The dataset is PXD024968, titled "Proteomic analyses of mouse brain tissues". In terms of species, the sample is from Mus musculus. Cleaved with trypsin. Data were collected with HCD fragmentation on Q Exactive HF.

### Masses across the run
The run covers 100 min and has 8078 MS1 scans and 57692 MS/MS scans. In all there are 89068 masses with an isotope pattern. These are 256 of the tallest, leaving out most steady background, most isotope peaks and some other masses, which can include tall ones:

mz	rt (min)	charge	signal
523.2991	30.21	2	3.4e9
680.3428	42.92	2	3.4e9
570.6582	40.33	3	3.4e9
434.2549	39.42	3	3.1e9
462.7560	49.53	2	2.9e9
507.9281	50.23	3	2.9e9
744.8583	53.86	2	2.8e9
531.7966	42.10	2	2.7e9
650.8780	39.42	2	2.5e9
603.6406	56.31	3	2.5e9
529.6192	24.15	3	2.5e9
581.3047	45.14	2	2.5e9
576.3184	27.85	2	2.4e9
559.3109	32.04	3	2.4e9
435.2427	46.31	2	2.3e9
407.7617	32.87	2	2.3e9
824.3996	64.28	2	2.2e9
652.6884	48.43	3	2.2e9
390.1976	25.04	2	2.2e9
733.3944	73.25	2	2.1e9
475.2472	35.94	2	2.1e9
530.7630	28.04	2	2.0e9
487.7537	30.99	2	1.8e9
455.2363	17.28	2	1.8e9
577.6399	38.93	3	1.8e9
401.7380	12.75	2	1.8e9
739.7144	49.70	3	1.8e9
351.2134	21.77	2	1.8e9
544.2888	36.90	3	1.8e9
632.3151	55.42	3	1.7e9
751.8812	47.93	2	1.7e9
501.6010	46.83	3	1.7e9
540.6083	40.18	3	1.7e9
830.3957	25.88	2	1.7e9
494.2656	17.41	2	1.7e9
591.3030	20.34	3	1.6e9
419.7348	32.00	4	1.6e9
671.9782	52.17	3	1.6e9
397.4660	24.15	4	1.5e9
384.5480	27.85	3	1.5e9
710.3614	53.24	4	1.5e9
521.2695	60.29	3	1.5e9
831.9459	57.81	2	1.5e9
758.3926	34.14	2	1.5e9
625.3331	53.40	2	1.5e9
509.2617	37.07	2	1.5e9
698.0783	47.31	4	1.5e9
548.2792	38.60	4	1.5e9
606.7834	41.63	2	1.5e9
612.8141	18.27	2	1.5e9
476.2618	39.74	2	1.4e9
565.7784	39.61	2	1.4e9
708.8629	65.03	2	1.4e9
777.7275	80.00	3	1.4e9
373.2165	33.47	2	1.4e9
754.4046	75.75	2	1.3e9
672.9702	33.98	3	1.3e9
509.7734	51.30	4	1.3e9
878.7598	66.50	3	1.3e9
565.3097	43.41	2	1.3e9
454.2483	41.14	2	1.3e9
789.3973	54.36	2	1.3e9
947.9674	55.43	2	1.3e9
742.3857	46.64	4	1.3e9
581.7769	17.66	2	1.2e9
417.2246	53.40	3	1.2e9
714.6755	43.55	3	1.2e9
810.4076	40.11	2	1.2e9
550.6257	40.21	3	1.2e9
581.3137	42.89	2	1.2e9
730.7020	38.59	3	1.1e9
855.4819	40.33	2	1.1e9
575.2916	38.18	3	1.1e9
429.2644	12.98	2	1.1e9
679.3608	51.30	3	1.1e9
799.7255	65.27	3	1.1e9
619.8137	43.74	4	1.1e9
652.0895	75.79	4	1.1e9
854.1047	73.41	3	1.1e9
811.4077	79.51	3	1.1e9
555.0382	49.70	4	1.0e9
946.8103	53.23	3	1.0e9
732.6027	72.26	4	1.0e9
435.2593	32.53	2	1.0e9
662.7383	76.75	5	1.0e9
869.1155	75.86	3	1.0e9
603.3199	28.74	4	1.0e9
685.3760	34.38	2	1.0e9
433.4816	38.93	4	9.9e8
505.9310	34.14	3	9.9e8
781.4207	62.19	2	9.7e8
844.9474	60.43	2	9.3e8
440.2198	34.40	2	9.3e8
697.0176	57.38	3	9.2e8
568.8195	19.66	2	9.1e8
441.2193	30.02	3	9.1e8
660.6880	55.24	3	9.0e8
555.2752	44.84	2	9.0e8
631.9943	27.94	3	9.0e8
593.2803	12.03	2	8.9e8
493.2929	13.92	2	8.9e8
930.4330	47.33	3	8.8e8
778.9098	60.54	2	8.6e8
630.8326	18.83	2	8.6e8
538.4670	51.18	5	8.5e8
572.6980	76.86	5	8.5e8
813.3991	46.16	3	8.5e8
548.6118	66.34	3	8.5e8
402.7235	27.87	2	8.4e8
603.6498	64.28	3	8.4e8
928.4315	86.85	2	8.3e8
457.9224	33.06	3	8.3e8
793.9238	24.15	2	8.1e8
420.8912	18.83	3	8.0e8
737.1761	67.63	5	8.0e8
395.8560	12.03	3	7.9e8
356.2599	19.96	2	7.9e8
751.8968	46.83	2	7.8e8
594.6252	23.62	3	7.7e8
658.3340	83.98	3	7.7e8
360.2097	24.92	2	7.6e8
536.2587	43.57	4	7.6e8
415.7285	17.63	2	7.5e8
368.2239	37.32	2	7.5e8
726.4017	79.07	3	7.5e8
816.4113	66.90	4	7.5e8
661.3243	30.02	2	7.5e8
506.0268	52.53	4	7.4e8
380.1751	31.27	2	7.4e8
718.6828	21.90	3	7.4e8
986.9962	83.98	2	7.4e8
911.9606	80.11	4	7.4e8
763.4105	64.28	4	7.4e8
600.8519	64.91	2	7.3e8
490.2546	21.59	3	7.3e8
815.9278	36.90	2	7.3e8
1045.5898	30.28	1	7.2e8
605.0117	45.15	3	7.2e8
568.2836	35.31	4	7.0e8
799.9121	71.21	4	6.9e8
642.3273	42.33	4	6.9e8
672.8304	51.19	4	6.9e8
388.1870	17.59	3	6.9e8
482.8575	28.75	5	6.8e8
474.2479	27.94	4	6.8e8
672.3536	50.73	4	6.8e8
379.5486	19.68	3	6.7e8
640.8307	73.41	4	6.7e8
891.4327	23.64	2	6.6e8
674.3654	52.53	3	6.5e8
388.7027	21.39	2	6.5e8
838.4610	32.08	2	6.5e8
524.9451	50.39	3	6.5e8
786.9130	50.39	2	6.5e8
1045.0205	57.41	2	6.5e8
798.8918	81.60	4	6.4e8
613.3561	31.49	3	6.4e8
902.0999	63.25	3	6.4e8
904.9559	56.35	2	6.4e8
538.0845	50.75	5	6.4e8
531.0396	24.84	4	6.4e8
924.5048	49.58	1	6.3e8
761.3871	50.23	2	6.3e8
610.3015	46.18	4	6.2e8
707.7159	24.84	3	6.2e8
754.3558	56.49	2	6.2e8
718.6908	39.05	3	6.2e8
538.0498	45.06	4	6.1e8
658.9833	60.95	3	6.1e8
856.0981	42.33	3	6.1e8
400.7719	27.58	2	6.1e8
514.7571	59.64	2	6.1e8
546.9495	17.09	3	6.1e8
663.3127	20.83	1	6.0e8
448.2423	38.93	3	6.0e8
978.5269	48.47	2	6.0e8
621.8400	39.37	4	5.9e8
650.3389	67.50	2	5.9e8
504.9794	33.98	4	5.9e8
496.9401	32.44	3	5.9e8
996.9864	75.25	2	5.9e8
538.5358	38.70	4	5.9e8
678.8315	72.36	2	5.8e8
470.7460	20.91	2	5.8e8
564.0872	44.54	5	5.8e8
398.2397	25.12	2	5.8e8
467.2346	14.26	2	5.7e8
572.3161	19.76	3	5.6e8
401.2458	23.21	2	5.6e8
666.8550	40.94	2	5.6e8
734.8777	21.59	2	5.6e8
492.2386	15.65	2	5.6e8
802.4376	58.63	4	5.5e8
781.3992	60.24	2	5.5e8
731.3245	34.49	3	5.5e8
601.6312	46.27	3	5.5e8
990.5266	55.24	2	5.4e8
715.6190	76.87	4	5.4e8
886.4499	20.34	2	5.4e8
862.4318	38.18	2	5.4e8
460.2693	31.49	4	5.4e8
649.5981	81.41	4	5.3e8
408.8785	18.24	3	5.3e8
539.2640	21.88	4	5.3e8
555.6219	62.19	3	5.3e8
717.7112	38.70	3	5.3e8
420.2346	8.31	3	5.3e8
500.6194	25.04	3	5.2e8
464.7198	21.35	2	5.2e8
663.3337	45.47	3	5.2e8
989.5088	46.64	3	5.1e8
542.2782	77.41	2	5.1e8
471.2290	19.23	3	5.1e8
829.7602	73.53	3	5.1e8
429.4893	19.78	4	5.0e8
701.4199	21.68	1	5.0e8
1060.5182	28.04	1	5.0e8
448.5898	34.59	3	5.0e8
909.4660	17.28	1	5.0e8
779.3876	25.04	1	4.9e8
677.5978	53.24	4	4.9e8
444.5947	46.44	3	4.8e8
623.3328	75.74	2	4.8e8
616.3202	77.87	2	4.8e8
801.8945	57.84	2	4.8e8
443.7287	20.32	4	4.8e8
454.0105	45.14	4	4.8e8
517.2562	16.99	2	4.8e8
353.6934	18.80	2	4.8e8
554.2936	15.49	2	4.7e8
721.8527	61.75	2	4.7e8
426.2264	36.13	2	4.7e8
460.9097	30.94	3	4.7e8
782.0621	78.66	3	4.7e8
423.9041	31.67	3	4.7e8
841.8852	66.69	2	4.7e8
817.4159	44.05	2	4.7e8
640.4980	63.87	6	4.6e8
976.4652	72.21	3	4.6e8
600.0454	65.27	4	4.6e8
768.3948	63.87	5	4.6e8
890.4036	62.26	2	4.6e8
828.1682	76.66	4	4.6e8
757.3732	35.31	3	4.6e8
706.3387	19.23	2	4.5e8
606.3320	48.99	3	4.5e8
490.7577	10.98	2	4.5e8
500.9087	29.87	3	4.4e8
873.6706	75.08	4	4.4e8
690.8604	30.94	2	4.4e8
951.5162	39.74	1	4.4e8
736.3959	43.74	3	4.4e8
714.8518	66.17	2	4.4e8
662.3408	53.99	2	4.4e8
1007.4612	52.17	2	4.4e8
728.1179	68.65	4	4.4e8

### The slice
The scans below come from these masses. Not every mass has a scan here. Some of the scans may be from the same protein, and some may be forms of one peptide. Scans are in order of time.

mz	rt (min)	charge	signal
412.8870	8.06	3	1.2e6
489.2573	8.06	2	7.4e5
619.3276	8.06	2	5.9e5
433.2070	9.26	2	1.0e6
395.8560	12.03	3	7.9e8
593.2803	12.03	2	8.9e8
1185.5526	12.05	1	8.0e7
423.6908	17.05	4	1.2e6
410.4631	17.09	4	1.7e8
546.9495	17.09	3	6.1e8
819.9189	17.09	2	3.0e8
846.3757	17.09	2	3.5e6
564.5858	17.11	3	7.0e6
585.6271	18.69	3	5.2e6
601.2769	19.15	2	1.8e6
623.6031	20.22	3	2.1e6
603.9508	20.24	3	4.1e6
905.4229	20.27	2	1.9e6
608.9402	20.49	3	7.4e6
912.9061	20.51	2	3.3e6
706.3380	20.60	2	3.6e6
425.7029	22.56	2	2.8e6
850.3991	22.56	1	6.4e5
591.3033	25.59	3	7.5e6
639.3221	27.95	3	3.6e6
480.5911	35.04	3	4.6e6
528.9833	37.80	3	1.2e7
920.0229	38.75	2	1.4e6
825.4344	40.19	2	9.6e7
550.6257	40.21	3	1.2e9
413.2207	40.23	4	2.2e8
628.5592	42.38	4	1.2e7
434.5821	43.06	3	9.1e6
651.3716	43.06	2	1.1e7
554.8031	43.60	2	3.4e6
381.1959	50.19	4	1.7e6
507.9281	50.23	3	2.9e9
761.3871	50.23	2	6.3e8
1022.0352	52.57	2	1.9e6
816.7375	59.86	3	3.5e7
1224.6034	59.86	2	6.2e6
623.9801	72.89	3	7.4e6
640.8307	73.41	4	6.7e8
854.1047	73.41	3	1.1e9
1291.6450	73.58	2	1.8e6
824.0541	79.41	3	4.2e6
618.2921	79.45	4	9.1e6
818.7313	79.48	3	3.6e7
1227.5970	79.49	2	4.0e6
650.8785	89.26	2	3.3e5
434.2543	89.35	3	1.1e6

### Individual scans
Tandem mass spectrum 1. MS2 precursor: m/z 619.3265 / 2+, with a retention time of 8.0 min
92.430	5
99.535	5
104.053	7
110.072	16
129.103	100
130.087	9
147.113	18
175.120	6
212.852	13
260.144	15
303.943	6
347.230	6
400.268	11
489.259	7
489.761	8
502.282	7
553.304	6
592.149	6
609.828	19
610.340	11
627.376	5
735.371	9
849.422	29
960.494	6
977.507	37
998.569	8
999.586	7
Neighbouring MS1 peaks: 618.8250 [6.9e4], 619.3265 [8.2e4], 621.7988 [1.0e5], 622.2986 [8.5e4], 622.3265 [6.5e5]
Top hit: MKKNMEQTVK picked at isotope +1 (confident, 99%)
Protein: Myosin-4 (Myh4, Q5SX39) (or a close relative)
Identified fragments: 147.11 is y1, 347.23 is y3, 735.37 is y6, 849.42 is y7, 977.51 is y8, 489.26 is y8++, 553.30 is y9++, 260.14 is b2, 502.28 is b4, 129.10 is y1-H2O, 130.09 is y1-NH3, 960.49 is y8-NH3, 609.83 is prec-H2O++, 104.05 is immonium M, 489.76 is y8++ M+1

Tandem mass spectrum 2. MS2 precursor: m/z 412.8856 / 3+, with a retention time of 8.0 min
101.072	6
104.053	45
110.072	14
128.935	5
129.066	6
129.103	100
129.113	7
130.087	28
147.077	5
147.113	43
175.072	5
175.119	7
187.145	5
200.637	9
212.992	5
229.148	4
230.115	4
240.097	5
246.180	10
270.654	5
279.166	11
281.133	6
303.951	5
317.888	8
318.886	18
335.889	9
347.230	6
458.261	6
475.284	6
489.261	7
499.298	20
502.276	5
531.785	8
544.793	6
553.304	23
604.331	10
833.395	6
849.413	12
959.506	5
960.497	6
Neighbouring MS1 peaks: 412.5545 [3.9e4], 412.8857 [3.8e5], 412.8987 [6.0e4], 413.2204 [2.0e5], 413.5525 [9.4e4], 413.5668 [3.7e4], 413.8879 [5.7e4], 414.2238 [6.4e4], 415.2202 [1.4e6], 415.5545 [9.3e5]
Top hit: MKKNMEQTVK (confident, 99%)
Protein: Myosin-4 (Myh4, Q5SX39) (or a close relative)
Identified fragments: 147.11 is y1, 246.18 is y2, 347.23 is y3, 475.28 is y4, 604.33 is y5, 849.41 is y7, 489.26 is y8++, 553.30 is y9++, 502.28 is b4, 129.10 is y1-H2O, 130.09 is y1-NH3, 458.26 is y4-NH3, 959.51 is y8-H2O, 960.50 is y8-NH3, 544.79 is y9-NH3++, 230.12 is int QT, 101.07 is immonium Q, 104.05 is immonium M

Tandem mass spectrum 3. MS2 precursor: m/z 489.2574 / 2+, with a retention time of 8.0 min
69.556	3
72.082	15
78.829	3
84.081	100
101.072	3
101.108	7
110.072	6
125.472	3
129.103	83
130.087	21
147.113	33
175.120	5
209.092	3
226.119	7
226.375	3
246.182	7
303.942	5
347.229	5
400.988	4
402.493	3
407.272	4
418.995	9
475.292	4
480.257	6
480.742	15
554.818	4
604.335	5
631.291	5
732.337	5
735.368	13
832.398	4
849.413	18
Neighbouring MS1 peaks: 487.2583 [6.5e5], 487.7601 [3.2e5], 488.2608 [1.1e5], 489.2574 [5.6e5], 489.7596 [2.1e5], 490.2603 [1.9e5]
Against scan 2, the neutral mass is about 259.13 Da lighter. The peaks in common include scan 2's y1, y2, y3, y4, y5 and y7.
Top hit: KNMEQTVK (confident, 99%)
Protein: Myosin-4 (Myh4, Q5SX39) (or a close relative)
Identified fragments: 147.11 is y1, 246.18 is y2, 347.23 is y3, 475.29 is y4, 604.34 is y5, 735.37 is y6, 849.41 is y7, 631.29 is b5, 732.34 is b6, 129.10 is y1-H2O, 130.09 is y1-NH3, 832.40 is y7-NH3, 226.12 is b2-NH3, 101.11 is a1, 480.26 is prec-H2O++, 480.74 is prec-NH3++, 72.08 is immonium V, 84.08 is immonium K-NH3, 101.07 is immonium Q

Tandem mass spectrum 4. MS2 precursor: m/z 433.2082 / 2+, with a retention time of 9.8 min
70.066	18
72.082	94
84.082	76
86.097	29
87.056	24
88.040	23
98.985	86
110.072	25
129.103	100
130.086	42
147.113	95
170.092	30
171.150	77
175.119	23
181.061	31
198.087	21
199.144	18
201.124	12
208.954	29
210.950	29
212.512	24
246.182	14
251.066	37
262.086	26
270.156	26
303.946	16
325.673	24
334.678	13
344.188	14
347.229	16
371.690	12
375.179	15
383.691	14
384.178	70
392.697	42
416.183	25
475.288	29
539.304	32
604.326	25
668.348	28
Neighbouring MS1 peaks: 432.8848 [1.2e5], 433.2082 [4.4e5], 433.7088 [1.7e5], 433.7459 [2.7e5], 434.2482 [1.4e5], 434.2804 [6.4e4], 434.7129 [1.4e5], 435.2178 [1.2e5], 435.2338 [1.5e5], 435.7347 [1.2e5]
Compared with scan 3, this peptide measures about 112.10 Da lighter. Recurring here: that scan's y1, y2, y3, y4 and y5.
Top hit: NM(ox)EQTVK (confident, 99%)
Protein: Myosin-4 (Myh4, Q5SX39) (or a close relative)
Identified fragments: 147.11 is y1, 246.18 is y2, 347.23 is y3, 475.29 is y4, 604.33 is y5, 262.09 is b2, 129.10 is y1-H2O, 130.09 is y1-NH3, 198.09 is b2-CH4SO, 87.06 is a1, 72.08 is immonium V, 84.08 is immonium K-NH3

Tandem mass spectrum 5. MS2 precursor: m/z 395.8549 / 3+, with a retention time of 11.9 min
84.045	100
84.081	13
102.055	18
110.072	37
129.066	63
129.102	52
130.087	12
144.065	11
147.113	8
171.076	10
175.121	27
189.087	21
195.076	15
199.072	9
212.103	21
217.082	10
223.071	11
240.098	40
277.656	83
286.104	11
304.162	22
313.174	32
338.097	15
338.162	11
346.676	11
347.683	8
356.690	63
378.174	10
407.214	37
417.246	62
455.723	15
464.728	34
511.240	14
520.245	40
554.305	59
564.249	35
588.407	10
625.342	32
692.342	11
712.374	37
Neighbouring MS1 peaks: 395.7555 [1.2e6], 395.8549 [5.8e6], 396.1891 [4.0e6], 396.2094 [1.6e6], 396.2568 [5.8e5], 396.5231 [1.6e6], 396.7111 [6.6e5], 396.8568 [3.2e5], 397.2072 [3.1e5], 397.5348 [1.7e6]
Top hit: EQDTSAHLER (confident, 99%)
Protein: Myosin-4 (Myh4, Q5SX39) (or a close relative)
Identified fragments: 175.12 is y1, 304.16 is y2, 417.25 is y3, 554.31 is y4, 277.66 is y4++, 625.34 is y5, 313.17 is y5++, 712.37 is y6, 356.69 is y6++, 407.21 is y7++, 464.73 is y8++, 347.68 is y6-H2O++, 455.72 is y8-H2O++, 520.25 is y9-NH3++, 240.10 is b2-H2O, 102.06 is a1, 171.08 is int TS-H2O, 189.09 is int TS, 199.07 is int DT-H2O, 217.08 is int DT, 84.05 is immonium E-H2O, 110.07 is immonium H

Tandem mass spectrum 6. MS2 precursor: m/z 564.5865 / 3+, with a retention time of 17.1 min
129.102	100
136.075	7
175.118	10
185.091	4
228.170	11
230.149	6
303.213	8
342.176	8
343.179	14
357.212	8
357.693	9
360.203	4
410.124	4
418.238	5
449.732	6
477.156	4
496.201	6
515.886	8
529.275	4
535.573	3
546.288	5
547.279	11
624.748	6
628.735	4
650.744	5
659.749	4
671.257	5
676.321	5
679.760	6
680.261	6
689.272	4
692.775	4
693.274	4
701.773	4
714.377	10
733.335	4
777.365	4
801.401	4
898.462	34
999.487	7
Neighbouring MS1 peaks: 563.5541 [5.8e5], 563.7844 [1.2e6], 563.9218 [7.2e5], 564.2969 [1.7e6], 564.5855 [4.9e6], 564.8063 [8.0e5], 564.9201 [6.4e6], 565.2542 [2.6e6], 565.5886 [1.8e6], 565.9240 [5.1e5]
Top hit: VKELTYQTEEDRK and an iron(III) ion in place of three protons (+52.911 Da), position not fixed by the fragments (probable, 90%)
Protein: Myosin-4 (Myh4, Q5SX39) (or a close relative)
Identified fragments: 303.21 is y2, 418.24 is y3, 547.28 is y4, 676.32 is y5, 777.37 is y6, 228.17 is b2, 410.12 is b3, 129.10 is y1-H2O, 529.28 is y4-H2O, 136.08 is immonium Y

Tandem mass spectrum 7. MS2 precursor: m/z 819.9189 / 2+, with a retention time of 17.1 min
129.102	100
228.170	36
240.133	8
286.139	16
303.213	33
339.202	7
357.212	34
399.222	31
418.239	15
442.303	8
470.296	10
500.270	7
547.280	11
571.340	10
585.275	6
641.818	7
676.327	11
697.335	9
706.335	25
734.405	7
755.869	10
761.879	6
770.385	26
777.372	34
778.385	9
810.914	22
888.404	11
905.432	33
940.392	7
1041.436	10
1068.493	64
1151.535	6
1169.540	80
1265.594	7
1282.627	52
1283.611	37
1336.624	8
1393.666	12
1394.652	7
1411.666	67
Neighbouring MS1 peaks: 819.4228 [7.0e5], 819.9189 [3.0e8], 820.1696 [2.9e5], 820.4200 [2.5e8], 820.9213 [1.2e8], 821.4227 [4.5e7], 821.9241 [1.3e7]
Relative to scan 6, the neutral mass is about 52.91 Da lighter. The peaks in common include that scan's b2, y2, y3, y4, y5 and y6. Moved by the same mass: that scan's b3 to 357.21.
Top hit: VKELTYQTEEDRK (confident, 99%)
Protein: Myosin-4 (Myh4, Q5SX39) (or a close relative)
Identified fragments: 303.21 is y2, 418.24 is y3, 547.28 is y4, 676.33 is y5, 777.37 is y6, 905.43 is y7, 1068.49 is y8, 1169.54 is y9, 585.28 is y9++, 1282.63 is y10, 641.82 is y10++, 1411.67 is y11, 706.34 is y11++, 770.39 is y12++, 228.17 is b2, 357.21 is b3, 470.30 is b4, 571.34 is b5, 734.41 is b6, 1336.62 is b11, 129.10 is y1-H2O, 888.40 is y7-NH3, 1151.54 is y9-H2O, 1265.59 is y10-NH3, 1393.67 is y11-H2O, 1394.65 is y11-NH3, 697.34 is y11-H2O++, 339.20 is b3-H2O, 442.30 is a4, 810.91 is prec-H2O++

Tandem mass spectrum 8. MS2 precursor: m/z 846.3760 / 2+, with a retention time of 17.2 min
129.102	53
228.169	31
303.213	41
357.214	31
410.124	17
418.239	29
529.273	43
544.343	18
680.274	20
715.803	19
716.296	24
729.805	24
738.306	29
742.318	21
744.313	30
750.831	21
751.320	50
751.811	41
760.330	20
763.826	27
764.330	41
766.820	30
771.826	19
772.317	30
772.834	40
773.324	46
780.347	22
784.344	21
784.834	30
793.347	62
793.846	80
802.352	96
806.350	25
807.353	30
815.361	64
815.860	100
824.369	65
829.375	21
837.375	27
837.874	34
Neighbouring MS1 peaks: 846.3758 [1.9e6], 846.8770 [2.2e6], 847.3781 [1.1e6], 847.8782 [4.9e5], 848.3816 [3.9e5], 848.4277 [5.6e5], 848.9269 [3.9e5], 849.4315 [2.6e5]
Top hit: VKELTYQTEEDRK + an iron(III) ion in place of three protons (+52.911 Da) (site open) (unlikely, 30%)
Protein: Myosin-4 (Myh4, Q5SX39) (or a close relative), if the peptide is right
Identified fragments: 303.21 is y2, 418.24 is y3, 228.17 is b2, 410.12 is b3, 773.32 is b12++, 129.10 is y1-H2O, 529.27 is y4-H2O, 837.38 is prec-H2O++, 837.87 is prec-NH3++

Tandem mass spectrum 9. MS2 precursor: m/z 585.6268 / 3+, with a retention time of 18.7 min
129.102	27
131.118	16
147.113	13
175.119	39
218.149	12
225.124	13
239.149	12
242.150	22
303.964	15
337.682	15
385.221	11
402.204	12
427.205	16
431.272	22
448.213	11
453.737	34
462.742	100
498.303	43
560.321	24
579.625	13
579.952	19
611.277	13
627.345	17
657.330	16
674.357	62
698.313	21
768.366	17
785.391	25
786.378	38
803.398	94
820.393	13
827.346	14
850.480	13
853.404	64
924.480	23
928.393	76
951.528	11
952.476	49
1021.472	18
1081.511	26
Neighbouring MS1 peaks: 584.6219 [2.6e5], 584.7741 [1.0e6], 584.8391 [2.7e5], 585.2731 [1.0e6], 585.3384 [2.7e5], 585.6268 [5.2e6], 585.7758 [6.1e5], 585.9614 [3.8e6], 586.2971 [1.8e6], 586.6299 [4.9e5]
Top hit: VRELEN(-nh3)EVENEQKR (likely, 75%)
Protein: Myosin-4 (Myh4, Q5SX39), if the peptide is right
Identified fragments: 175.12 is y1, 431.27 is y3, 674.36 is y5, 337.68 is y5++, 803.40 is y6, 402.20 is y6++, 385.22 is b3, 498.30 is b4, 627.35 is b5, 853.40 is b7, 427.21 is b7++, 952.48 is b8, 1081.51 is b9, 657.33 is y5-NH3, 785.39 is y6-H2O, 786.38 is y6-NH3, 239.15 is b2-NH3, 924.48 is a8, 579.63 is prec-H2O+++, 579.95 is prec-NH3+++

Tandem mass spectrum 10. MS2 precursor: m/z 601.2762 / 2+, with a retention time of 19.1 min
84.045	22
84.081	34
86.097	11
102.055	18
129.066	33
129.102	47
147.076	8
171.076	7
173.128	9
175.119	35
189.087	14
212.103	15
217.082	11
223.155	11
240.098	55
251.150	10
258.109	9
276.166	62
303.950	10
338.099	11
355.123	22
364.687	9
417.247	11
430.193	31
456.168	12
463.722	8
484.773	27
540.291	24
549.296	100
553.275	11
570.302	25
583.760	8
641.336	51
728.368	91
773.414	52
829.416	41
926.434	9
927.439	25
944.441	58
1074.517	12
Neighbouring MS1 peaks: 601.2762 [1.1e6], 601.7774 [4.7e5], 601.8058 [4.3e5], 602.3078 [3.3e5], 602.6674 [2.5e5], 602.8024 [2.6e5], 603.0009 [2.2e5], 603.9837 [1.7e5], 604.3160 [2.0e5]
Relative to scan 5, the neutral mass is about 15.99 Da heavier. Recurring here: that scan's y1 and y3. Moved by the same mass, divided by the ion's charge: that scan's y4 to 570.30, y5 to 641.34, y6 to 728.37, y6++ to 364.69.
Top hit: EQDTSAH(ox)LER (probable, 90%)
Protein: Myosin-4 (Myh4, Q5SX39) (or a close relative)
Identified fragments: 175.12 is y1, 417.25 is y3, 570.30 is y4, 641.34 is y5, 728.37 is y6, 364.69 is y6++, 829.42 is y7, 944.44 is y8, 258.11 is b2, 553.28 is y4-NH3, 926.43 is y8-H2O, 463.72 is y8-H2O++, 240.10 is b2-H2O, 355.12 is b3-H2O, 456.17 is b4-H2O, 102.06 is a1, 171.08 is int TS-H2O, 189.09 is int TS, 217.08 is int DT, 84.05 is immonium E-H2O, 86.10 is immonium L/I

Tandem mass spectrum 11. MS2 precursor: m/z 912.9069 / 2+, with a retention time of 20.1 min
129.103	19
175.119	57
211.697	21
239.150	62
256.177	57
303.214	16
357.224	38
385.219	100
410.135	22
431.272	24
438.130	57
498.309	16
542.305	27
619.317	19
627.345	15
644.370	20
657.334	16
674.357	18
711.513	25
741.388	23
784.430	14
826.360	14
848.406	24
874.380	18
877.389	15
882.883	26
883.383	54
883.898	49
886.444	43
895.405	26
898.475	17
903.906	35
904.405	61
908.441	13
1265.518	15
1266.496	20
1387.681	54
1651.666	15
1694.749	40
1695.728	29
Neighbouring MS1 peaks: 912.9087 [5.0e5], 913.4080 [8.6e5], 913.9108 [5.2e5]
Top hit: VRELENEVENEQKR + an iron(III) ion in place of three protons (+52.911 Da) (site open) (probable, 90%)
Protein: Myosin-4 (Myh4, Q5SX39)
Identified fragments: 175.12 is y1, 303.21 is y2, 431.27 is y3, 674.36 is y5, 256.18 is b2, 385.22 is b3, 627.35 is b5, 741.39 is b6, 542.31 is y4-H2O, 657.33 is y5-NH3, 239.15 is b2-NH3, 357.22 is a3, 903.91 is prec-H2O++, 904.41 is prec-H2O++ M+1

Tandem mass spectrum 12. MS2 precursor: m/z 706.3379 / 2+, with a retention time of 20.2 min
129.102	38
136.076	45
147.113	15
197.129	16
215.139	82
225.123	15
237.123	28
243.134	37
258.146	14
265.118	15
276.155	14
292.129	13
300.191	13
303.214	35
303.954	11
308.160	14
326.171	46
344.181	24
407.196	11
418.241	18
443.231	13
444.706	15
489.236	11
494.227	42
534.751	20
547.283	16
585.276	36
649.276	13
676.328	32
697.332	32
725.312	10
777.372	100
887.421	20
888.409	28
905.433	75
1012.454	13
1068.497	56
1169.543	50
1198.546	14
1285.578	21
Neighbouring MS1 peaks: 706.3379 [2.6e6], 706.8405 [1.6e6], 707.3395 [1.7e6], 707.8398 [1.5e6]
Against scan 7, this peptide measures about 227.16 Da lighter. Shared peaks include scan 7's y3, y4, y5, y6, y7, y8, y9 and y9++. Moved by the same mass: scan 7's b4 to 243.13 (b2 here), b5 to 344.18 (b3 here).
Top hit: ELTYQTEEDRK (confident, 99%)
Protein: Myosin-4 (Myh4, Q5SX39) (or a close relative)
Identified fragments: 147.11 is y1, 303.21 is y2, 418.24 is y3, 547.28 is y4, 676.33 is y5, 777.37 is y6, 905.43 is y7, 1068.50 is y8, 534.75 is y8++, 1169.54 is y9, 585.28 is y9++, 243.13 is b2, 344.18 is b3, 129.10 is y1-H2O, 887.42 is y7-H2O, 888.41 is y7-NH3, 444.71 is y7-NH3++, 225.12 is b2-H2O, 326.17 is b3-H2O, 489.24 is b4-H2O, 215.14 is a2, 697.33 is prec-H2O++, 237.12 is int TY-CO, 265.12 is int TY, 292.13 is int YQ, 494.23 is int TYQT, 136.08 is immonium Y

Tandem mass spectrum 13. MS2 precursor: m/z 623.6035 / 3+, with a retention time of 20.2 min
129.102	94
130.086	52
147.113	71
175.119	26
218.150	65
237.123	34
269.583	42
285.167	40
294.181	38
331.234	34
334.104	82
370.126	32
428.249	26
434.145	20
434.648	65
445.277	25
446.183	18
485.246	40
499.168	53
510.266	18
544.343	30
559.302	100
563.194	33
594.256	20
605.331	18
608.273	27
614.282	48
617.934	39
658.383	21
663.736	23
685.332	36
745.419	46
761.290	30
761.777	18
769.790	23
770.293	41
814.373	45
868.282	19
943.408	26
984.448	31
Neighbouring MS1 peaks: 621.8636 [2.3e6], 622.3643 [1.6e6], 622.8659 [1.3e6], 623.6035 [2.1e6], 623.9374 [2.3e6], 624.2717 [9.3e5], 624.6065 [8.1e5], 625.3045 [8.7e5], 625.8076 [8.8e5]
Top hit: none found

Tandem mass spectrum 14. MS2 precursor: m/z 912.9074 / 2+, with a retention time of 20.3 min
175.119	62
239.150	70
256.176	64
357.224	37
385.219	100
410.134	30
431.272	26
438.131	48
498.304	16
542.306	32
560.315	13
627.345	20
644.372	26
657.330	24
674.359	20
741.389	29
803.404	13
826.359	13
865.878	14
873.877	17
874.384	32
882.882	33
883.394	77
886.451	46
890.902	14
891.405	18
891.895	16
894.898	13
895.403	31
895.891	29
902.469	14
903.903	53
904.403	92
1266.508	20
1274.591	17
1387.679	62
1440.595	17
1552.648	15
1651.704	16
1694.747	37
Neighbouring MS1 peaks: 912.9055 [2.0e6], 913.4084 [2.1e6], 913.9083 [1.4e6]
The same precursor as scan 11 and at about the same time. A modification may sit on another residue here, which would move the fragments between the two sites. The peaks in common include that scan's b2, b3, b5, b6, y1, y3 and y5.
Top hit: VRELENEVENEQKR, carrying an iron(III) ion in place of three protons (+52.911 Da) at an undetermined site (probable, 90%)
Protein: Myosin-4 (Myh4, Q5SX39)
Identified fragments: 175.12 is y1, 431.27 is y3, 560.32 is y4, 674.36 is y5, 803.40 is y6, 902.47 is y7, 1440.60 is y11, 256.18 is b2, 385.22 is b3, 498.30 is b4, 627.35 is b5, 741.39 is b6, 542.31 is y4-H2O, 657.33 is y5-NH3, 239.15 is b2-NH3, 357.22 is a3, 903.90 is prec-H2O++, 904.40 is prec-H2O++ M+1

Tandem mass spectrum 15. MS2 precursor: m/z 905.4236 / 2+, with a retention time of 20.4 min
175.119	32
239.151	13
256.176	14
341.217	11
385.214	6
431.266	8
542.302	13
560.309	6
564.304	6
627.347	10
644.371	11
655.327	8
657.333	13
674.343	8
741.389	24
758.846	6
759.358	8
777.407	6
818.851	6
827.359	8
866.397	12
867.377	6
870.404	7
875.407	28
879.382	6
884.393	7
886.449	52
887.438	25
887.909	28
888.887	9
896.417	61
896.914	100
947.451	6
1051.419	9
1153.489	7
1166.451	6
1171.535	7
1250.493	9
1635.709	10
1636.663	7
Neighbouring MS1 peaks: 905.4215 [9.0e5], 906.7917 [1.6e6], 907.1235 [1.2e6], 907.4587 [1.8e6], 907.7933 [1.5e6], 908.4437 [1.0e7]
Relative to scan 11, this peptide measures about 14.97 Da lighter. Recurring here: scan 11's b2, b3, b5, b6, y1, y3 and y5.
Top hit: VRELENEVENEQKR + a calcium ion in place of two protons (+37.947 Da) (site open) (probable, 90%)
Protein: Myosin-4 (Myh4, Q5SX39)
Identified fragments: 175.12 is y1, 431.27 is y3, 560.31 is y4, 674.34 is y5, 256.18 is b2, 385.21 is b3, 627.35 is b5, 741.39 is b6, 1635.71 is b13, 542.30 is y4-H2O, 657.33 is y5-NH3, 1051.42 is y8-H2O, 1166.45 is y9-NH3, 239.15 is b2-NH3, 896.42 is prec-H2O++, 896.91 is prec-NH3++

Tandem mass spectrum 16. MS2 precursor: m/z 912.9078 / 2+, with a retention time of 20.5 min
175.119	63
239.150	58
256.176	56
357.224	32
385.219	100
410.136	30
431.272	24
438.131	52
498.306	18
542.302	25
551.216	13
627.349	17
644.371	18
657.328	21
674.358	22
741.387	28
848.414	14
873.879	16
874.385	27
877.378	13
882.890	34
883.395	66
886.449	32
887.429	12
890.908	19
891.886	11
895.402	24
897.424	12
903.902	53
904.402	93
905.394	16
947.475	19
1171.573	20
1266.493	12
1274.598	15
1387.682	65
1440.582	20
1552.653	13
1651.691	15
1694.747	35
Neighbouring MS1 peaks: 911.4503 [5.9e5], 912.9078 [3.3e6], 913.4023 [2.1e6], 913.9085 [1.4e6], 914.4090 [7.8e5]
Same precursor as scan 14 and at about the same time. Shared peaks include that scan's b3, b4, b5, b6, y1, y3, y5 and y11.
Top hit: VRELENEVENEQKR, carrying an iron(III) ion in place of three protons (+52.911 Da) at an undetermined site (probable, 90%)
Protein: Myosin-4 (Myh4, Q5SX39)
Identified fragments: 175.12 is y1, 431.27 is y3, 674.36 is y5, 1440.58 is y11, 256.18 is b2, 385.22 is b3, 498.31 is b4, 627.35 is b5, 741.39 is b6, 542.30 is y4-H2O, 657.33 is y5-NH3, 239.15 is b2-NH3, 357.22 is a3, 903.90 is prec-H2O++, 904.40 is prec-H2O++ M+1

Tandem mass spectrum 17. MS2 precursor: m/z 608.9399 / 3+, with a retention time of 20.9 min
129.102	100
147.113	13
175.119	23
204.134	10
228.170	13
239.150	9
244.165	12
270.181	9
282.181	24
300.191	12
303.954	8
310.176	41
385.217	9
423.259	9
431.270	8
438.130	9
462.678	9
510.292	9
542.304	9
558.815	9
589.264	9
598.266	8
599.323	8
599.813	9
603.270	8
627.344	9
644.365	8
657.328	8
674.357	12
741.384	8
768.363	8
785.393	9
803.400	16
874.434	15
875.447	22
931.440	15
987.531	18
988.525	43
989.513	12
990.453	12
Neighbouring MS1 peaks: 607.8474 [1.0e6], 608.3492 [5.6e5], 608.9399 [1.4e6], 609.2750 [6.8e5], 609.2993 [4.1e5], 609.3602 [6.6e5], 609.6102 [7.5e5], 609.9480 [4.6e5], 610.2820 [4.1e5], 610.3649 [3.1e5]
Top hit: no peptide assigned

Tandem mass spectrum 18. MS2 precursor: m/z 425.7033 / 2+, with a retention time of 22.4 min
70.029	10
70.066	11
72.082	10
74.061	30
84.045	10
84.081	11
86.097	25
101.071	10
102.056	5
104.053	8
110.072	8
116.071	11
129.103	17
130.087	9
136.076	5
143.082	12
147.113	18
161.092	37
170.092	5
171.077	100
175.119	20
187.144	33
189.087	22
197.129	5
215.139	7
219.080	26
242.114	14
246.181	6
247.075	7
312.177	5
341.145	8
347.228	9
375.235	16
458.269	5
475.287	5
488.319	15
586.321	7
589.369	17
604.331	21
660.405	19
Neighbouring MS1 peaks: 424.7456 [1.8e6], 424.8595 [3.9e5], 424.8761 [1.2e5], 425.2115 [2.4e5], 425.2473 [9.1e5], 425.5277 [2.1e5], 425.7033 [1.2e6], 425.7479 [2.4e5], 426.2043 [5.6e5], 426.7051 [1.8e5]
Relative to scan 4, the neutral mass is about 15.01 Da lighter. Shared peaks include scan 4's y1, y2, y3, y4 and y5. Moved by the same mass: scan 4's b2 to 247.08.
Top hit: N(deam)MEQTVK (confident, 98%)
Protein: Myosin-4 (Myh4, Q5SX39) (or a close relative)
Identified fragments: 147.11 is y1, 246.18 is y2, 347.23 is y3, 475.29 is y4, 604.33 is y5, 247.08 is b2, 129.10 is y1-H2O, 130.09 is y1-NH3, 586.32 is y5-H2O, 219.08 is a2, 72.08 is immonium V, 74.06 is immonium T, 84.05 is immonium E-H2O, 84.08 is immonium K-NH3, 101.07 is immonium Q, 102.06 is immonium E, 104.05 is immonium M

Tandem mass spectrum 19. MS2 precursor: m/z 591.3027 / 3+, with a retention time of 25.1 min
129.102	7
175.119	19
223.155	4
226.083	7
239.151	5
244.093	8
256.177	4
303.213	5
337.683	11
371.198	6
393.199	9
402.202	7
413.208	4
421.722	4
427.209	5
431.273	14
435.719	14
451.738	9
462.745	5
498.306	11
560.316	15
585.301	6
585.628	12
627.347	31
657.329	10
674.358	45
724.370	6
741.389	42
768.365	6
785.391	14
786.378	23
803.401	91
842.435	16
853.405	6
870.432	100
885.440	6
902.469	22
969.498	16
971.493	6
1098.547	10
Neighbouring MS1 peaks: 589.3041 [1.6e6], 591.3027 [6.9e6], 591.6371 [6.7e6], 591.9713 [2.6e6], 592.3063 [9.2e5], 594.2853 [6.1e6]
Compared with scan 15, this peptide measures about 37.95 Da lighter. Shared peaks include scan 15's b2, b5, b6, y1, y3, y4 and y5.
Top hit: VRELENEVENEQKR (confident, 99%)
Protein: Myosin-4 (Myh4, Q5SX39)
Identified fragments: 175.12 is y1, 303.21 is y2, 431.27 is y3, 560.32 is y4, 674.36 is y5, 337.68 is y5++, 803.40 is y6, 402.20 is y6++, 902.47 is y7, 451.74 is y7++, 256.18 is b2, 498.31 is b4, 627.35 is b5, 741.39 is b6, 371.20 is b6++, 870.43 is b7, 435.72 is b7++, 969.50 is b8, 1098.55 is b9, 657.33 is y5-NH3, 785.39 is y6-H2O, 786.38 is y6-NH3, 393.20 is y6-H2O++, 885.44 is y7-NH3, 239.15 is b2-NH3, 724.37 is b6-NH3, 853.41 is b7-NH3, 427.21 is b7-NH3++, 842.44 is a7, 585.30 is prec-H2O+++, 585.63 is prec-NH3+++, 226.08 is int EN-H2O, 244.09 is int EN

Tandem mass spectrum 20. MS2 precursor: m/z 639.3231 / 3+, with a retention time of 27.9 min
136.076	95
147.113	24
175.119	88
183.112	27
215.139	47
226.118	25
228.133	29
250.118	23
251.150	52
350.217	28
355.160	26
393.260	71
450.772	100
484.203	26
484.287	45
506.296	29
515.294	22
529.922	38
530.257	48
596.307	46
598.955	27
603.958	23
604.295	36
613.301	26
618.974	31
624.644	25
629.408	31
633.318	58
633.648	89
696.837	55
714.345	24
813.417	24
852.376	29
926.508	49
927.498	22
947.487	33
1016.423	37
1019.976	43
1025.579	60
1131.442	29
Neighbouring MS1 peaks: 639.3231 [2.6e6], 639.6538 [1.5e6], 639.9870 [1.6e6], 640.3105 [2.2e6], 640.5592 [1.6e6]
Top hit: ELTYQTEEDRKNVLR with a sodium ion in place of a proton (+21.982 Da) (unlocalised) (possible, 40%)
Protein: Myosin-4 (Myh4, Q5SX39) (or a close relative), if the peptide is right
Identified fragments: 175.12 is y1, 629.41 is y5, 393.26 is y6++, 450.77 is y7++, 515.29 is y8++, 596.31 is y14+++, 1016.42 is b8, 1131.44 is b9, 484.29 is y4-NH3, 506.30 is y8-H2O++, 696.84 is y11-NH3++, 215.14 is a2, 633.32 is prec-H2O+++, 633.65 is prec-NH3+++, 136.08 is immonium Y

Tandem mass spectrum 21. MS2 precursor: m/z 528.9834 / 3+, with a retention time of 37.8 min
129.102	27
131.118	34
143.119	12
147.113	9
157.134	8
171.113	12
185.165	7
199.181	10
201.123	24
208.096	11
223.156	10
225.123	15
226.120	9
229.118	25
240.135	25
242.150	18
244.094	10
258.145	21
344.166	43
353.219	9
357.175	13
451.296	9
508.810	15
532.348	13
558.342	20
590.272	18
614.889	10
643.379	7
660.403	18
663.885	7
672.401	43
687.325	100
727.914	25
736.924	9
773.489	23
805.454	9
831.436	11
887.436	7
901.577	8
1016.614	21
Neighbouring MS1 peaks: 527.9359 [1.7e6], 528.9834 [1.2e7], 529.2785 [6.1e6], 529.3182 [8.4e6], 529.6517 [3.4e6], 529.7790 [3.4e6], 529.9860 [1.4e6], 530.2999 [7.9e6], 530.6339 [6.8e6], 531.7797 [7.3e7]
Top hit: LQDLVDKLQTK(cam)VK (likely, 70%)
Protein: Myosin-4 (Myh4, Q5SX39), if the peptide is right
Identified fragments: 147.11 is y1, 532.35 is y4, 660.40 is y5, 773.49 is y6, 901.58 is y7, 451.30 is y7++, 1016.61 is y8, 508.81 is y8++, 558.34 is y9++, 614.89 is y10++, 672.40 is y11++, 242.15 is b2, 357.18 is b3, 129.10 is y1-H2O, 643.38 is y5-NH3, 663.89 is y11-NH3++, 727.91 is y12-NH3++, 225.12 is b2-NH3

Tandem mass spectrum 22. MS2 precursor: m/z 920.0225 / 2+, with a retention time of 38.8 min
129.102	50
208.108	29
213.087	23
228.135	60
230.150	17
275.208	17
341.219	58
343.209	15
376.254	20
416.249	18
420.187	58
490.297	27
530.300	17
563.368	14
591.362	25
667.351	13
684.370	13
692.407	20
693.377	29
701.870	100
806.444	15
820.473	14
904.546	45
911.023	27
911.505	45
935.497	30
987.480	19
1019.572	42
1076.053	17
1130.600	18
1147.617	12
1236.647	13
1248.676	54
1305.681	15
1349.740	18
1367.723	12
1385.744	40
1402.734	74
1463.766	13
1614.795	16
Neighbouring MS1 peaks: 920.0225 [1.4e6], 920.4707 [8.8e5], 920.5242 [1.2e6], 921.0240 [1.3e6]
Top hit: VQLLHTQN(deam)TSLINTKK (confident, 99%)
Protein: Myosin-4 (Myh4, Q5SX39) (or a close relative)
Identified fragments: 275.21 is y2, 376.25 is y3, 490.30 is y4, 904.55 is y8, 1019.57 is y9, 1147.62 is y10, 1248.68 is y11, 1385.74 is y12, 693.38 is y12++, 806.44 is y14++, 228.14 is b2, 341.22 is b3, 591.36 is b5, 692.41 is b6, 820.47 is b7, 935.50 is b8, 1236.65 is b11, 1349.74 is b12, 1463.77 is b13, 129.10 is y1-H2O, 1130.60 is y10-NH3, 1367.72 is y12-H2O, 684.37 is y12-H2O++, 563.37 is a5, 911.02 is prec-H2O++, 911.51 is prec-NH3++, 230.15 is int TK

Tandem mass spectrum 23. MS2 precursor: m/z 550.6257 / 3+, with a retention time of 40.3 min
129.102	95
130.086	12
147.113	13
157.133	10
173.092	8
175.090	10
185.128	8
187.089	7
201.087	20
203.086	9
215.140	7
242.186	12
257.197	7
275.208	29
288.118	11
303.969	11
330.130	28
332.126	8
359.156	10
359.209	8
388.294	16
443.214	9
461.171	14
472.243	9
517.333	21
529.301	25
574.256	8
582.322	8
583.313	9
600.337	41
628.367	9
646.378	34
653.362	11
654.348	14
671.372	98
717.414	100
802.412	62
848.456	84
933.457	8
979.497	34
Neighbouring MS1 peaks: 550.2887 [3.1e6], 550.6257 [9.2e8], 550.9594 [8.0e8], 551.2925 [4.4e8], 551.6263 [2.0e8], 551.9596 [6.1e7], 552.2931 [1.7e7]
Top hit: KAITDAAMMAEELKK (confident, 99%)
Protein: Myosin-4 (Myh4, Q5SX39) (or a close relative)
Identified fragments: 147.11 is y1, 275.21 is y2, 388.29 is y3, 517.33 is y4, 646.38 is y5, 717.41 is y6, 359.21 is y6++, 848.46 is y7, 979.50 is y8, 529.30 is b5, 600.34 is b6, 671.37 is b7, 802.41 is b8, 933.46 is b9, 129.10 is y1-H2O, 130.09 is y1-NH3, 257.20 is y2-H2O, 628.37 is y5-H2O, 582.32 is b6-H2O, 583.31 is b6-NH3, 653.36 is b7-H2O, 654.35 is b7-NH3, 157.13 is int AI-CO, 173.09 is int AE-CO, 175.09 is int AM-CO, 185.13 is int AI, 201.09 is int AE, 203.09 is int AM, 215.14 is int IT, 242.19 is int LK, 288.12 is int TDA, 330.13 is int AEE, 332.13 is int MAE, 359.16 is int TDAA, 443.21 is int AEEL, 461.17 is int MAEE

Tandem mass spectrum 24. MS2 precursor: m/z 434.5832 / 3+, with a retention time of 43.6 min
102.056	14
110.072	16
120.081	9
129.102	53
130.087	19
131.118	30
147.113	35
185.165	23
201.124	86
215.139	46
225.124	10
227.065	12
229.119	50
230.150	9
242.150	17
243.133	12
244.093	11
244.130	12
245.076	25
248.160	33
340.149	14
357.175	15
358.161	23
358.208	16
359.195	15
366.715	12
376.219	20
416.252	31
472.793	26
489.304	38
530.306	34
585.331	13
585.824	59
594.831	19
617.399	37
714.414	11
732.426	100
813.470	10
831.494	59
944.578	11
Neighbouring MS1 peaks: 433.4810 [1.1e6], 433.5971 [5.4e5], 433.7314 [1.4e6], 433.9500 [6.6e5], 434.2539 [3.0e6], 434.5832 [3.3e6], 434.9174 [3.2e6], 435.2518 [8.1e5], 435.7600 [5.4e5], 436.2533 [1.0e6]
Top hit: LQ(deam)DLVDKLQTK (probable, 95%)
Protein: Myosin-4 (Myh4, Q5SX39)
Identified fragments: 147.11 is y1, 248.16 is y2, 376.22 is y3, 489.30 is y4, 617.40 is y5, 732.43 is y6, 366.72 is y6++, 831.49 is y7, 416.25 is y7++, 944.58 is y8, 472.79 is y8++, 530.31 is y9++, 594.83 is y10++, 243.13 is b2, 358.16 is b3, 129.10 is y1-H2O, 130.09 is y1-NH3, 230.15 is y2-H2O, 358.21 is y3-H2O, 359.20 is y3-NH3, 714.41 is y6-H2O, 585.82 is y10-H2O++, 225.12 is b2-H2O, 340.15 is b3-H2O, 215.14 is a2, 201.12 is int DL-CO, 229.12 is int DL, 242.15 is int LQ, 244.13 is int DK, 245.08 is int Q(deam)D

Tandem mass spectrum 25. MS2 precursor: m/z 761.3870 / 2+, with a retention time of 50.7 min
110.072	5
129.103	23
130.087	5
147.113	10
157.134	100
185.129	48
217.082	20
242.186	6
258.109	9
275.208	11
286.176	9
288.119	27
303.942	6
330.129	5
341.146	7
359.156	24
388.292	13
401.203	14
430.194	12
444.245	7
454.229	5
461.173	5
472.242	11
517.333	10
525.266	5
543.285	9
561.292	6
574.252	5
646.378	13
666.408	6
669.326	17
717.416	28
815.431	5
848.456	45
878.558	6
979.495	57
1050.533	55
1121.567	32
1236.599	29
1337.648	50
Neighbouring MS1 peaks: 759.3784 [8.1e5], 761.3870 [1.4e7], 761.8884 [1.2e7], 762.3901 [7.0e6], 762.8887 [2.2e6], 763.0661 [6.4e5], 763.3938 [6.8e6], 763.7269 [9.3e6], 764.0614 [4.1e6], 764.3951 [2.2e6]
Against scan 23, this peptide measures about 128.10 Da lighter. Recurring here: that scan's y1, y2, y3, y4, y5, y6, y7 and y8. Moved by the same mass: scan 23's b5 to 401.20 (b4 here), b6 to 472.24 (b5 here).
Top hit: AITDAAMMAEELKK (confident, 99%)
Protein: Myosin-4 (Myh4, Q5SX39) (or a close relative)
Identified fragments: 147.11 is y1, 275.21 is y2, 388.29 is y3, 517.33 is y4, 646.38 is y5, 717.42 is y6, 848.46 is y7, 979.50 is y8, 1050.53 is y9, 1121.57 is y10, 561.29 is y10++, 1236.60 is y11, 1337.65 is y12, 669.33 is y12++, 185.13 is b2, 286.18 is b3, 401.20 is b4, 472.24 is b5, 129.10 is y1-H2O, 130.09 is y1-NH3, 454.23 is b5-H2O, 525.27 is b6-H2O, 157.13 is a2, 444.25 is a5, 217.08 is int TD, 242.19 is int LK, 258.11 is int DAA, 288.12 is int TDA, 330.13 is int AEE, 359.16 is int TDAA, 461.17 is int MAEE

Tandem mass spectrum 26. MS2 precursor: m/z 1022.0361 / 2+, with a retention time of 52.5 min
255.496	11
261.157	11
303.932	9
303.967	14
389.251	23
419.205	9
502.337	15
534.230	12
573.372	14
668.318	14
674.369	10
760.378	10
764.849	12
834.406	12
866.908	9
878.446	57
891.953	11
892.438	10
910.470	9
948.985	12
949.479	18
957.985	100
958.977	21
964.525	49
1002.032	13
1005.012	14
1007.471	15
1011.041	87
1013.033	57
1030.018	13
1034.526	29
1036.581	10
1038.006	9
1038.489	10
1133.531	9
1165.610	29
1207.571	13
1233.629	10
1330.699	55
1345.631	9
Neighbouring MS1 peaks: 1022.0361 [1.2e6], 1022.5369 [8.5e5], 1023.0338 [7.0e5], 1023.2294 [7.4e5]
Top hit: no peptide assigned

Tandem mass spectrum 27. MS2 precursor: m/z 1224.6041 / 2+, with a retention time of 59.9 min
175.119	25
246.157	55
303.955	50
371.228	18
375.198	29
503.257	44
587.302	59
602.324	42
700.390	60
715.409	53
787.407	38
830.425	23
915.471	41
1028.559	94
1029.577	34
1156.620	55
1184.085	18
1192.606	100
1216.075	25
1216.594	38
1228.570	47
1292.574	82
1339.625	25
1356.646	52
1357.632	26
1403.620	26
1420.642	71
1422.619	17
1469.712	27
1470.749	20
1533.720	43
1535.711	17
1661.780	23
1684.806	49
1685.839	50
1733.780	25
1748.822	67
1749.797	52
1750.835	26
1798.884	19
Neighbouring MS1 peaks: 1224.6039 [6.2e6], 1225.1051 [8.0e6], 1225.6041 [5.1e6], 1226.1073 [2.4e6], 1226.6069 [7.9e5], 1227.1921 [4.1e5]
Top hit: KLETDISQIQGEM(ox)EDIVQEAR (confident, 99%)
Protein: Myosin-4 (Myh4, Q5SX39) (or a close relative)
Identified fragments: 175.12 is y1, 246.16 is y2, 375.20 is y3, 503.26 is y4, 602.32 is y5, 715.41 is y6, 830.43 is y7, 1292.57 is y11, 1420.64 is y12, 1533.72 is y13, 1661.78 is y14, 1748.82 is y15, 371.23 is b3, 587.30 is b5, 700.39 is b6, 787.41 is b7, 915.47 is b8, 1028.56 is b9, 1156.62 is b10, 1733.78 is b15, 1356.65 is y12-CH4SO, 1403.62 is y12-NH3, 1684.81 is y15-CH4SO, 1192.61 is prec-CH4SO++, 1216.08 is prec-NH3++

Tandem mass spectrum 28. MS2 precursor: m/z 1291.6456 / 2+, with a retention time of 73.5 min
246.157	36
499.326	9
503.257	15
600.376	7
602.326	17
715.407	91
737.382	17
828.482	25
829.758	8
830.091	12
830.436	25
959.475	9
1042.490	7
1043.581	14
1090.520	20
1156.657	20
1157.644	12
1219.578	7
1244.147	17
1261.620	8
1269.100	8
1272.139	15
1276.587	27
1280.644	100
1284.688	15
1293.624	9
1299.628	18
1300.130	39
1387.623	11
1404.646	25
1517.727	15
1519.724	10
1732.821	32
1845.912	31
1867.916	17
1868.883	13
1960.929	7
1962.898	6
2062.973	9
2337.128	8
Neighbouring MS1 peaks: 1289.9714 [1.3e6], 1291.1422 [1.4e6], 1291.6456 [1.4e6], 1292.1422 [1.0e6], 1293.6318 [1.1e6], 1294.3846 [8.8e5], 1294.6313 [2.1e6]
Top hit: no peptide assigned

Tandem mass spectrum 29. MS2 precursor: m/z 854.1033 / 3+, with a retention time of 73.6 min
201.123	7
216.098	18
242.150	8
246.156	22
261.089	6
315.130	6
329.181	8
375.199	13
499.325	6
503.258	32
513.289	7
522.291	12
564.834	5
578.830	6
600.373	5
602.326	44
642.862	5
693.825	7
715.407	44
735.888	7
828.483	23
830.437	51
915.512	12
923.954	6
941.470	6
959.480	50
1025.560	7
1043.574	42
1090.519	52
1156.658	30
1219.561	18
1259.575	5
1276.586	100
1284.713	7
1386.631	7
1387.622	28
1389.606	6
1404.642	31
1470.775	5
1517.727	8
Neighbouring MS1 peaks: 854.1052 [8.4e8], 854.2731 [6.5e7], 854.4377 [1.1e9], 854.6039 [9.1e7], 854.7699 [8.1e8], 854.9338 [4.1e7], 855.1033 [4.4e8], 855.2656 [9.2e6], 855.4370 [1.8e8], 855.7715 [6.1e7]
Against scan 27, this peptide measures about 112.09 Da heavier. Shared peaks include scan 27's y2, y3, y4, y5 and y7. Shifted by that mass: that scan's y11 to 1404.64 (y12 here).
Top hit: KKLETDISQIQGEMEDIVQEAR (confident, 99%)
Protein: Myosin-4 (Myh4, Q5SX39) (or a close relative)
Identified fragments: 246.16 is y2, 375.20 is y3, 503.26 is y4, 602.33 is y5, 830.44 is y7, 959.48 is y8, 1090.52 is y9, 1219.56 is y10, 1276.59 is y11, 1404.64 is y12, 1517.73 is y13, 499.33 is b4, 600.37 is b5, 828.48 is b7, 915.51 is b8, 1043.57 is b9, 522.29 is b9++, 1156.66 is b10, 578.83 is b10++, 1284.71 is b11, 642.86 is b11++, 1470.78 is b13, 735.89 is b13++, 941.47 is y8-H2O, 1386.63 is y12-H2O, 1387.62 is y12-NH3, 693.83 is y12-H2O++, 1025.56 is b9-H2O, 513.29 is b9-H2O++, 201.12 is int IS, 216.10 is int SQ, 242.15 is int QI, 261.09 is int EM, 315.13 is int QGE, 329.18 is int ISQ

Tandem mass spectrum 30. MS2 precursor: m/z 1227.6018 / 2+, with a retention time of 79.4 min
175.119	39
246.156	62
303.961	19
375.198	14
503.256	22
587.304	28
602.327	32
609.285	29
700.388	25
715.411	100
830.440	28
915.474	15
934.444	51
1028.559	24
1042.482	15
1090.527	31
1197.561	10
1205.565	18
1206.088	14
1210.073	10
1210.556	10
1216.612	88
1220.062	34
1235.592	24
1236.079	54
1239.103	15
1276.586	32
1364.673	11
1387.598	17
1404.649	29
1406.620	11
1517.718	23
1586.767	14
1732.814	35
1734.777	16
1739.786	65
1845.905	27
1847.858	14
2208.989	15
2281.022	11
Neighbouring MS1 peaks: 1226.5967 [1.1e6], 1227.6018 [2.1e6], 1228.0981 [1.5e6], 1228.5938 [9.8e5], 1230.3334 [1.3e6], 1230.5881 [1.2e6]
Compared with scan 27, this peptide measures about 6.00 Da heavier. Recurring here: scan 27's y1, y2, y3, y4, y5, y6 and y7. Shifted by that mass: that scan's b15 to 1739.79.
Top hit: KLETDISQIQGEMEDIVQEAR plus a sodium ion in place of a proton (+21.982 Da), site not determined (probable, 90%)
Protein: Myosin-4 (Myh4, Q5SX39) (or a close relative)
Identified fragments: 175.12 is y1, 246.16 is y2, 375.20 is y3, 503.26 is y4, 602.33 is y5, 715.41 is y6, 830.44 is y7, 1090.53 is y9, 1276.59 is y11, 1404.65 is y12, 1517.72 is y13, 1732.81 is y15, 1845.91 is y16, 609.29 is b5, 1364.67 is b12, 1739.79 is b15, 1387.60 is y12-NH3

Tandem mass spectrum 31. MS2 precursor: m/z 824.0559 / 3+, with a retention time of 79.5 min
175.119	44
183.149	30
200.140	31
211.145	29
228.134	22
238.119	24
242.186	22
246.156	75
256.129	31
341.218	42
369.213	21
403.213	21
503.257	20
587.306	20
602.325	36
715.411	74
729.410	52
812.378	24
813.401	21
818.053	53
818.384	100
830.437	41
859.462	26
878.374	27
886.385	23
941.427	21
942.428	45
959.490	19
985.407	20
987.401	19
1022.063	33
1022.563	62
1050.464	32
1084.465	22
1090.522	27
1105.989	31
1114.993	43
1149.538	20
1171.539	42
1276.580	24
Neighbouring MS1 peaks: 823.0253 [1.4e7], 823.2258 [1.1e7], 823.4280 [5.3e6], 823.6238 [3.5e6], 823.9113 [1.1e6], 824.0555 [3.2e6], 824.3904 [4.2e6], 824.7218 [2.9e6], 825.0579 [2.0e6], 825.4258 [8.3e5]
Relative to scan 30, this peptide measures about 15.96 Da heavier. Recurring here: that scan's y1, y2, y4, y5, y6, y7 and y9.
Top hit: KLETDISQIQGEMEDIVQEAR + a potassium ion in place of a proton (+37.956 Da) (site open) (probable, 90%)
Protein: Myosin-4 (Myh4, Q5SX39) (or a close relative)
Identified fragments: 175.12 is y1, 246.16 is y2, 503.26 is y4, 602.33 is y5, 715.41 is y6, 830.44 is y7, 959.49 is y8, 1090.52 is y9, 942.43 is y16++, 1050.46 is y18++, 1114.99 is y19++, 1171.54 is y20++, 242.19 is b2, 587.31 is b5, 878.37 is b15++, 1105.99 is y19-H2O++, 818.05 is prec-H2O+++, 818.38 is prec-NH3+++, 200.14 is int VQ-CO, 228.13 is int VQ, 341.22 is int IVQ

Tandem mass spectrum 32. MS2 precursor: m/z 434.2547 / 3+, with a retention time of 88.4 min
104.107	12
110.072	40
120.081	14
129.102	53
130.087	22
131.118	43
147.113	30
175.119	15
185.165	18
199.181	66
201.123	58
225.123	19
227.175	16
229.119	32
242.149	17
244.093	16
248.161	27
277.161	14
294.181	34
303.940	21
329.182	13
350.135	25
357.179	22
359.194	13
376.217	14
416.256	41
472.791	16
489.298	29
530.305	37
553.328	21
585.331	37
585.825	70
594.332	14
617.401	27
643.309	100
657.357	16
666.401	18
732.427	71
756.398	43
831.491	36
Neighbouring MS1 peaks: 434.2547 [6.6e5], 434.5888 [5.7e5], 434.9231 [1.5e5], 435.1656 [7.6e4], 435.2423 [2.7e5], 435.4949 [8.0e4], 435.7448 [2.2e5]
Compared with scan 24, this peptide measures about 0.99 Da lighter. Shared peaks include scan 24's y3, y4, y5, y6, y7, y7++, y8++ and y9++. Moved by the same mass, divided by the ion's charge: scan 24's b2 to 242.15, b3 to 357.18, y10++ to 594.33.
Top hit: LQDLVDKLQTK (confident, 99%)
Protein: Myosin-4 (Myh4, Q5SX39)
Identified fragments: 147.11 is y1, 248.16 is y2, 376.22 is y3, 489.30 is y4, 617.40 is y5, 732.43 is y6, 831.49 is y7, 416.26 is y7++, 472.79 is y8++, 530.31 is y9++, 594.33 is y10++, 242.15 is b2, 357.18 is b3, 129.10 is y1-H2O, 130.09 is y1-NH3, 359.19 is y3-NH3, 585.33 is y10-H2O++, 585.83 is y10-NH3++, 225.12 is b2-NH3, 329.18 is a3, 201.12 is int DL-CO, 229.12 is int DL, 244.09 is int QD

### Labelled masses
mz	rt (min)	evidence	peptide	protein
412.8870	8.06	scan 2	MKKNMEQTVK	Myh4 (or a close relative)
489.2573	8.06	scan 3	KNMEQTVK	Myh4 (or a close relative)
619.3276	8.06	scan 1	MKKNMEQTVK picked at isotope +1	Myh4 (or a close relative)
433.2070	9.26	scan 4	NM(ox)EQTVK	Myh4 (or a close relative)
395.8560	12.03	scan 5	EQDTSAHLER	Myh4 (or a close relative)
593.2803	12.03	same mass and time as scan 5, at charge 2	EQDTSAHLER	Myh4 (or a close relative)
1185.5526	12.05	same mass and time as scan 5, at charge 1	EQDTSAHLER	Myh4 (or a close relative)
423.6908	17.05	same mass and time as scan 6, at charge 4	VKELTYQTEEDRK + an iron(III) ion in place of three protons (+52.911 Da) (site open)	Myh4 (or a close relative)
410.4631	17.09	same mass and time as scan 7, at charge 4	VKELTYQTEEDRK	Myh4 (or a close relative)
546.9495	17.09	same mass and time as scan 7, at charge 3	VKELTYQTEEDRK	Myh4 (or a close relative)
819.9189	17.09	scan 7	VKELTYQTEEDRK	Myh4 (or a close relative)
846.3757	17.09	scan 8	VKELTYQTEEDRK with an iron(III) ion in place of three protons (+52.911 Da); the site is not settled (only a guess)	Myh4 (or a close relative), if the peptide is right
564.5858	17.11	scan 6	VKELTYQTEEDRK plus an iron(III) ion in place of three protons (+52.911 Da), site not determined	Myh4 (or a close relative)
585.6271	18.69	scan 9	VRELEN(-nh3)EVENEQKR (uncertain)	Myh4, if the peptide is right
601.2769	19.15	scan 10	EQDTSAH(ox)LER	Myh4 (or a close relative)
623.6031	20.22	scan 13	no label	-
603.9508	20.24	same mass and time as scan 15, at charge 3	VRELENEVENEQKR + a calcium ion in place of two protons (+37.947 Da) (site open)	Myh4
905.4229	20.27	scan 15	VRELENEVENEQKR and a calcium ion in place of two protons (+37.947 Da), position not fixed by the fragments	Myh4
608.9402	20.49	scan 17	no label	-
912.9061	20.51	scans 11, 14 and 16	VRELENEVENEQKR with an iron(III) ion in place of three protons (+52.911 Da); the site is not settled	Myh4
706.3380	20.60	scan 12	ELTYQTEEDRK	Myh4 (or a close relative)
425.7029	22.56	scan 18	N(deam)MEQTVK	Myh4 (or a close relative)
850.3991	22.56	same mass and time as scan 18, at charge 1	N(deam)MEQTVK	Myh4 (or a close relative)
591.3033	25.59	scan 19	VRELENEVENEQKR	Myh4
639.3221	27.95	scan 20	ELTYQTEEDRKNVLR with a sodium ion in place of a proton (+21.982 Da) (unlocalised) (only a guess)	Myh4 (or a close relative), if the peptide is right
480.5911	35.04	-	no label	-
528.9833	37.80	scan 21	LQDLVDKLQTK(cam)VK (uncertain)	Myh4, if the peptide is right
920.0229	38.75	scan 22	VQLLHTQN(deam)TSLINTKK	Myh4 (or a close relative)
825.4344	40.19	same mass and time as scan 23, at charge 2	KAITDAAMMAEELKK	Myh4 (or a close relative)
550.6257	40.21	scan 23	KAITDAAMMAEELKK	Myh4 (or a close relative)
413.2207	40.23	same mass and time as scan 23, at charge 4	KAITDAAMMAEELKK	Myh4 (or a close relative)
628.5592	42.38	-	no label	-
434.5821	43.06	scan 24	LQ(deam)DLVDKLQTK	Myh4
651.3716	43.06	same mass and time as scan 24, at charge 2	LQ(deam)DLVDKLQTK	Myh4
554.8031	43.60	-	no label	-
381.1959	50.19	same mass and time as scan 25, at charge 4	AITDAAMMAEELKK	Myh4 (or a close relative)
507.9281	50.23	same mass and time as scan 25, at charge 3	AITDAAMMAEELKK	Myh4 (or a close relative)
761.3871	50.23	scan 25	AITDAAMMAEELKK	Myh4 (or a close relative)
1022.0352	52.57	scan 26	no label	-
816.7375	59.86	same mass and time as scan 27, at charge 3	KLETDISQIQGEM(ox)EDIVQEAR	Myh4 (or a close relative)
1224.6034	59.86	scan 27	KLETDISQIQGEM(ox)EDIVQEAR	Myh4 (or a close relative)
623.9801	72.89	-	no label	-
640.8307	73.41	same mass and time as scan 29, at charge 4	KKLETDISQIQGEMEDIVQEAR	Myh4 (or a close relative)
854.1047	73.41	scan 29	KKLETDISQIQGEMEDIVQEAR	Myh4 (or a close relative)
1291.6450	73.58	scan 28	no label	-
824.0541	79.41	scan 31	KLETDISQIQGEMEDIVQEAR and a potassium ion in place of a proton (+37.956 Da), position not fixed by the fragments	Myh4 (or a close relative)
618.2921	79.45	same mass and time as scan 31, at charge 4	KLETDISQIQGEMEDIVQEAR + a potassium ion in place of a proton (+37.956 Da) (site open)	Myh4 (or a close relative)
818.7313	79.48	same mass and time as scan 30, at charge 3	KLETDISQIQGEMEDIVQEAR + a sodium ion in place of a proton (+21.982 Da) (site open)	Myh4 (or a close relative)
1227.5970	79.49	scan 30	KLETDISQIQGEMEDIVQEAR and a sodium ion in place of a proton (+21.982 Da), position not fixed by the fragments	Myh4 (or a close relative)
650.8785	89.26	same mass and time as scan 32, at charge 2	LQDLVDKLQTK	Myh4
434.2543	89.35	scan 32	LQDLVDKLQTK	Myh4

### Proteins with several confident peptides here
- Scans 1, 2, 3, 4, 5, 6, 7, 10, 11, 12, 14, 15, 16, 18, 19, 22, 23, 24, 25, 27, 29, 30, 31 and 32: 13 peptides of Myosin-4 (Myh4, Q5SX39). These scans cover residues 1717-1753, 1761-1795, 1823-1836, 1851-1863 and 1868-1878 of its 1939 residues. 11 of the peptides could also come from a close relative. Scans 8, 9, 20 and 21 may belong here too.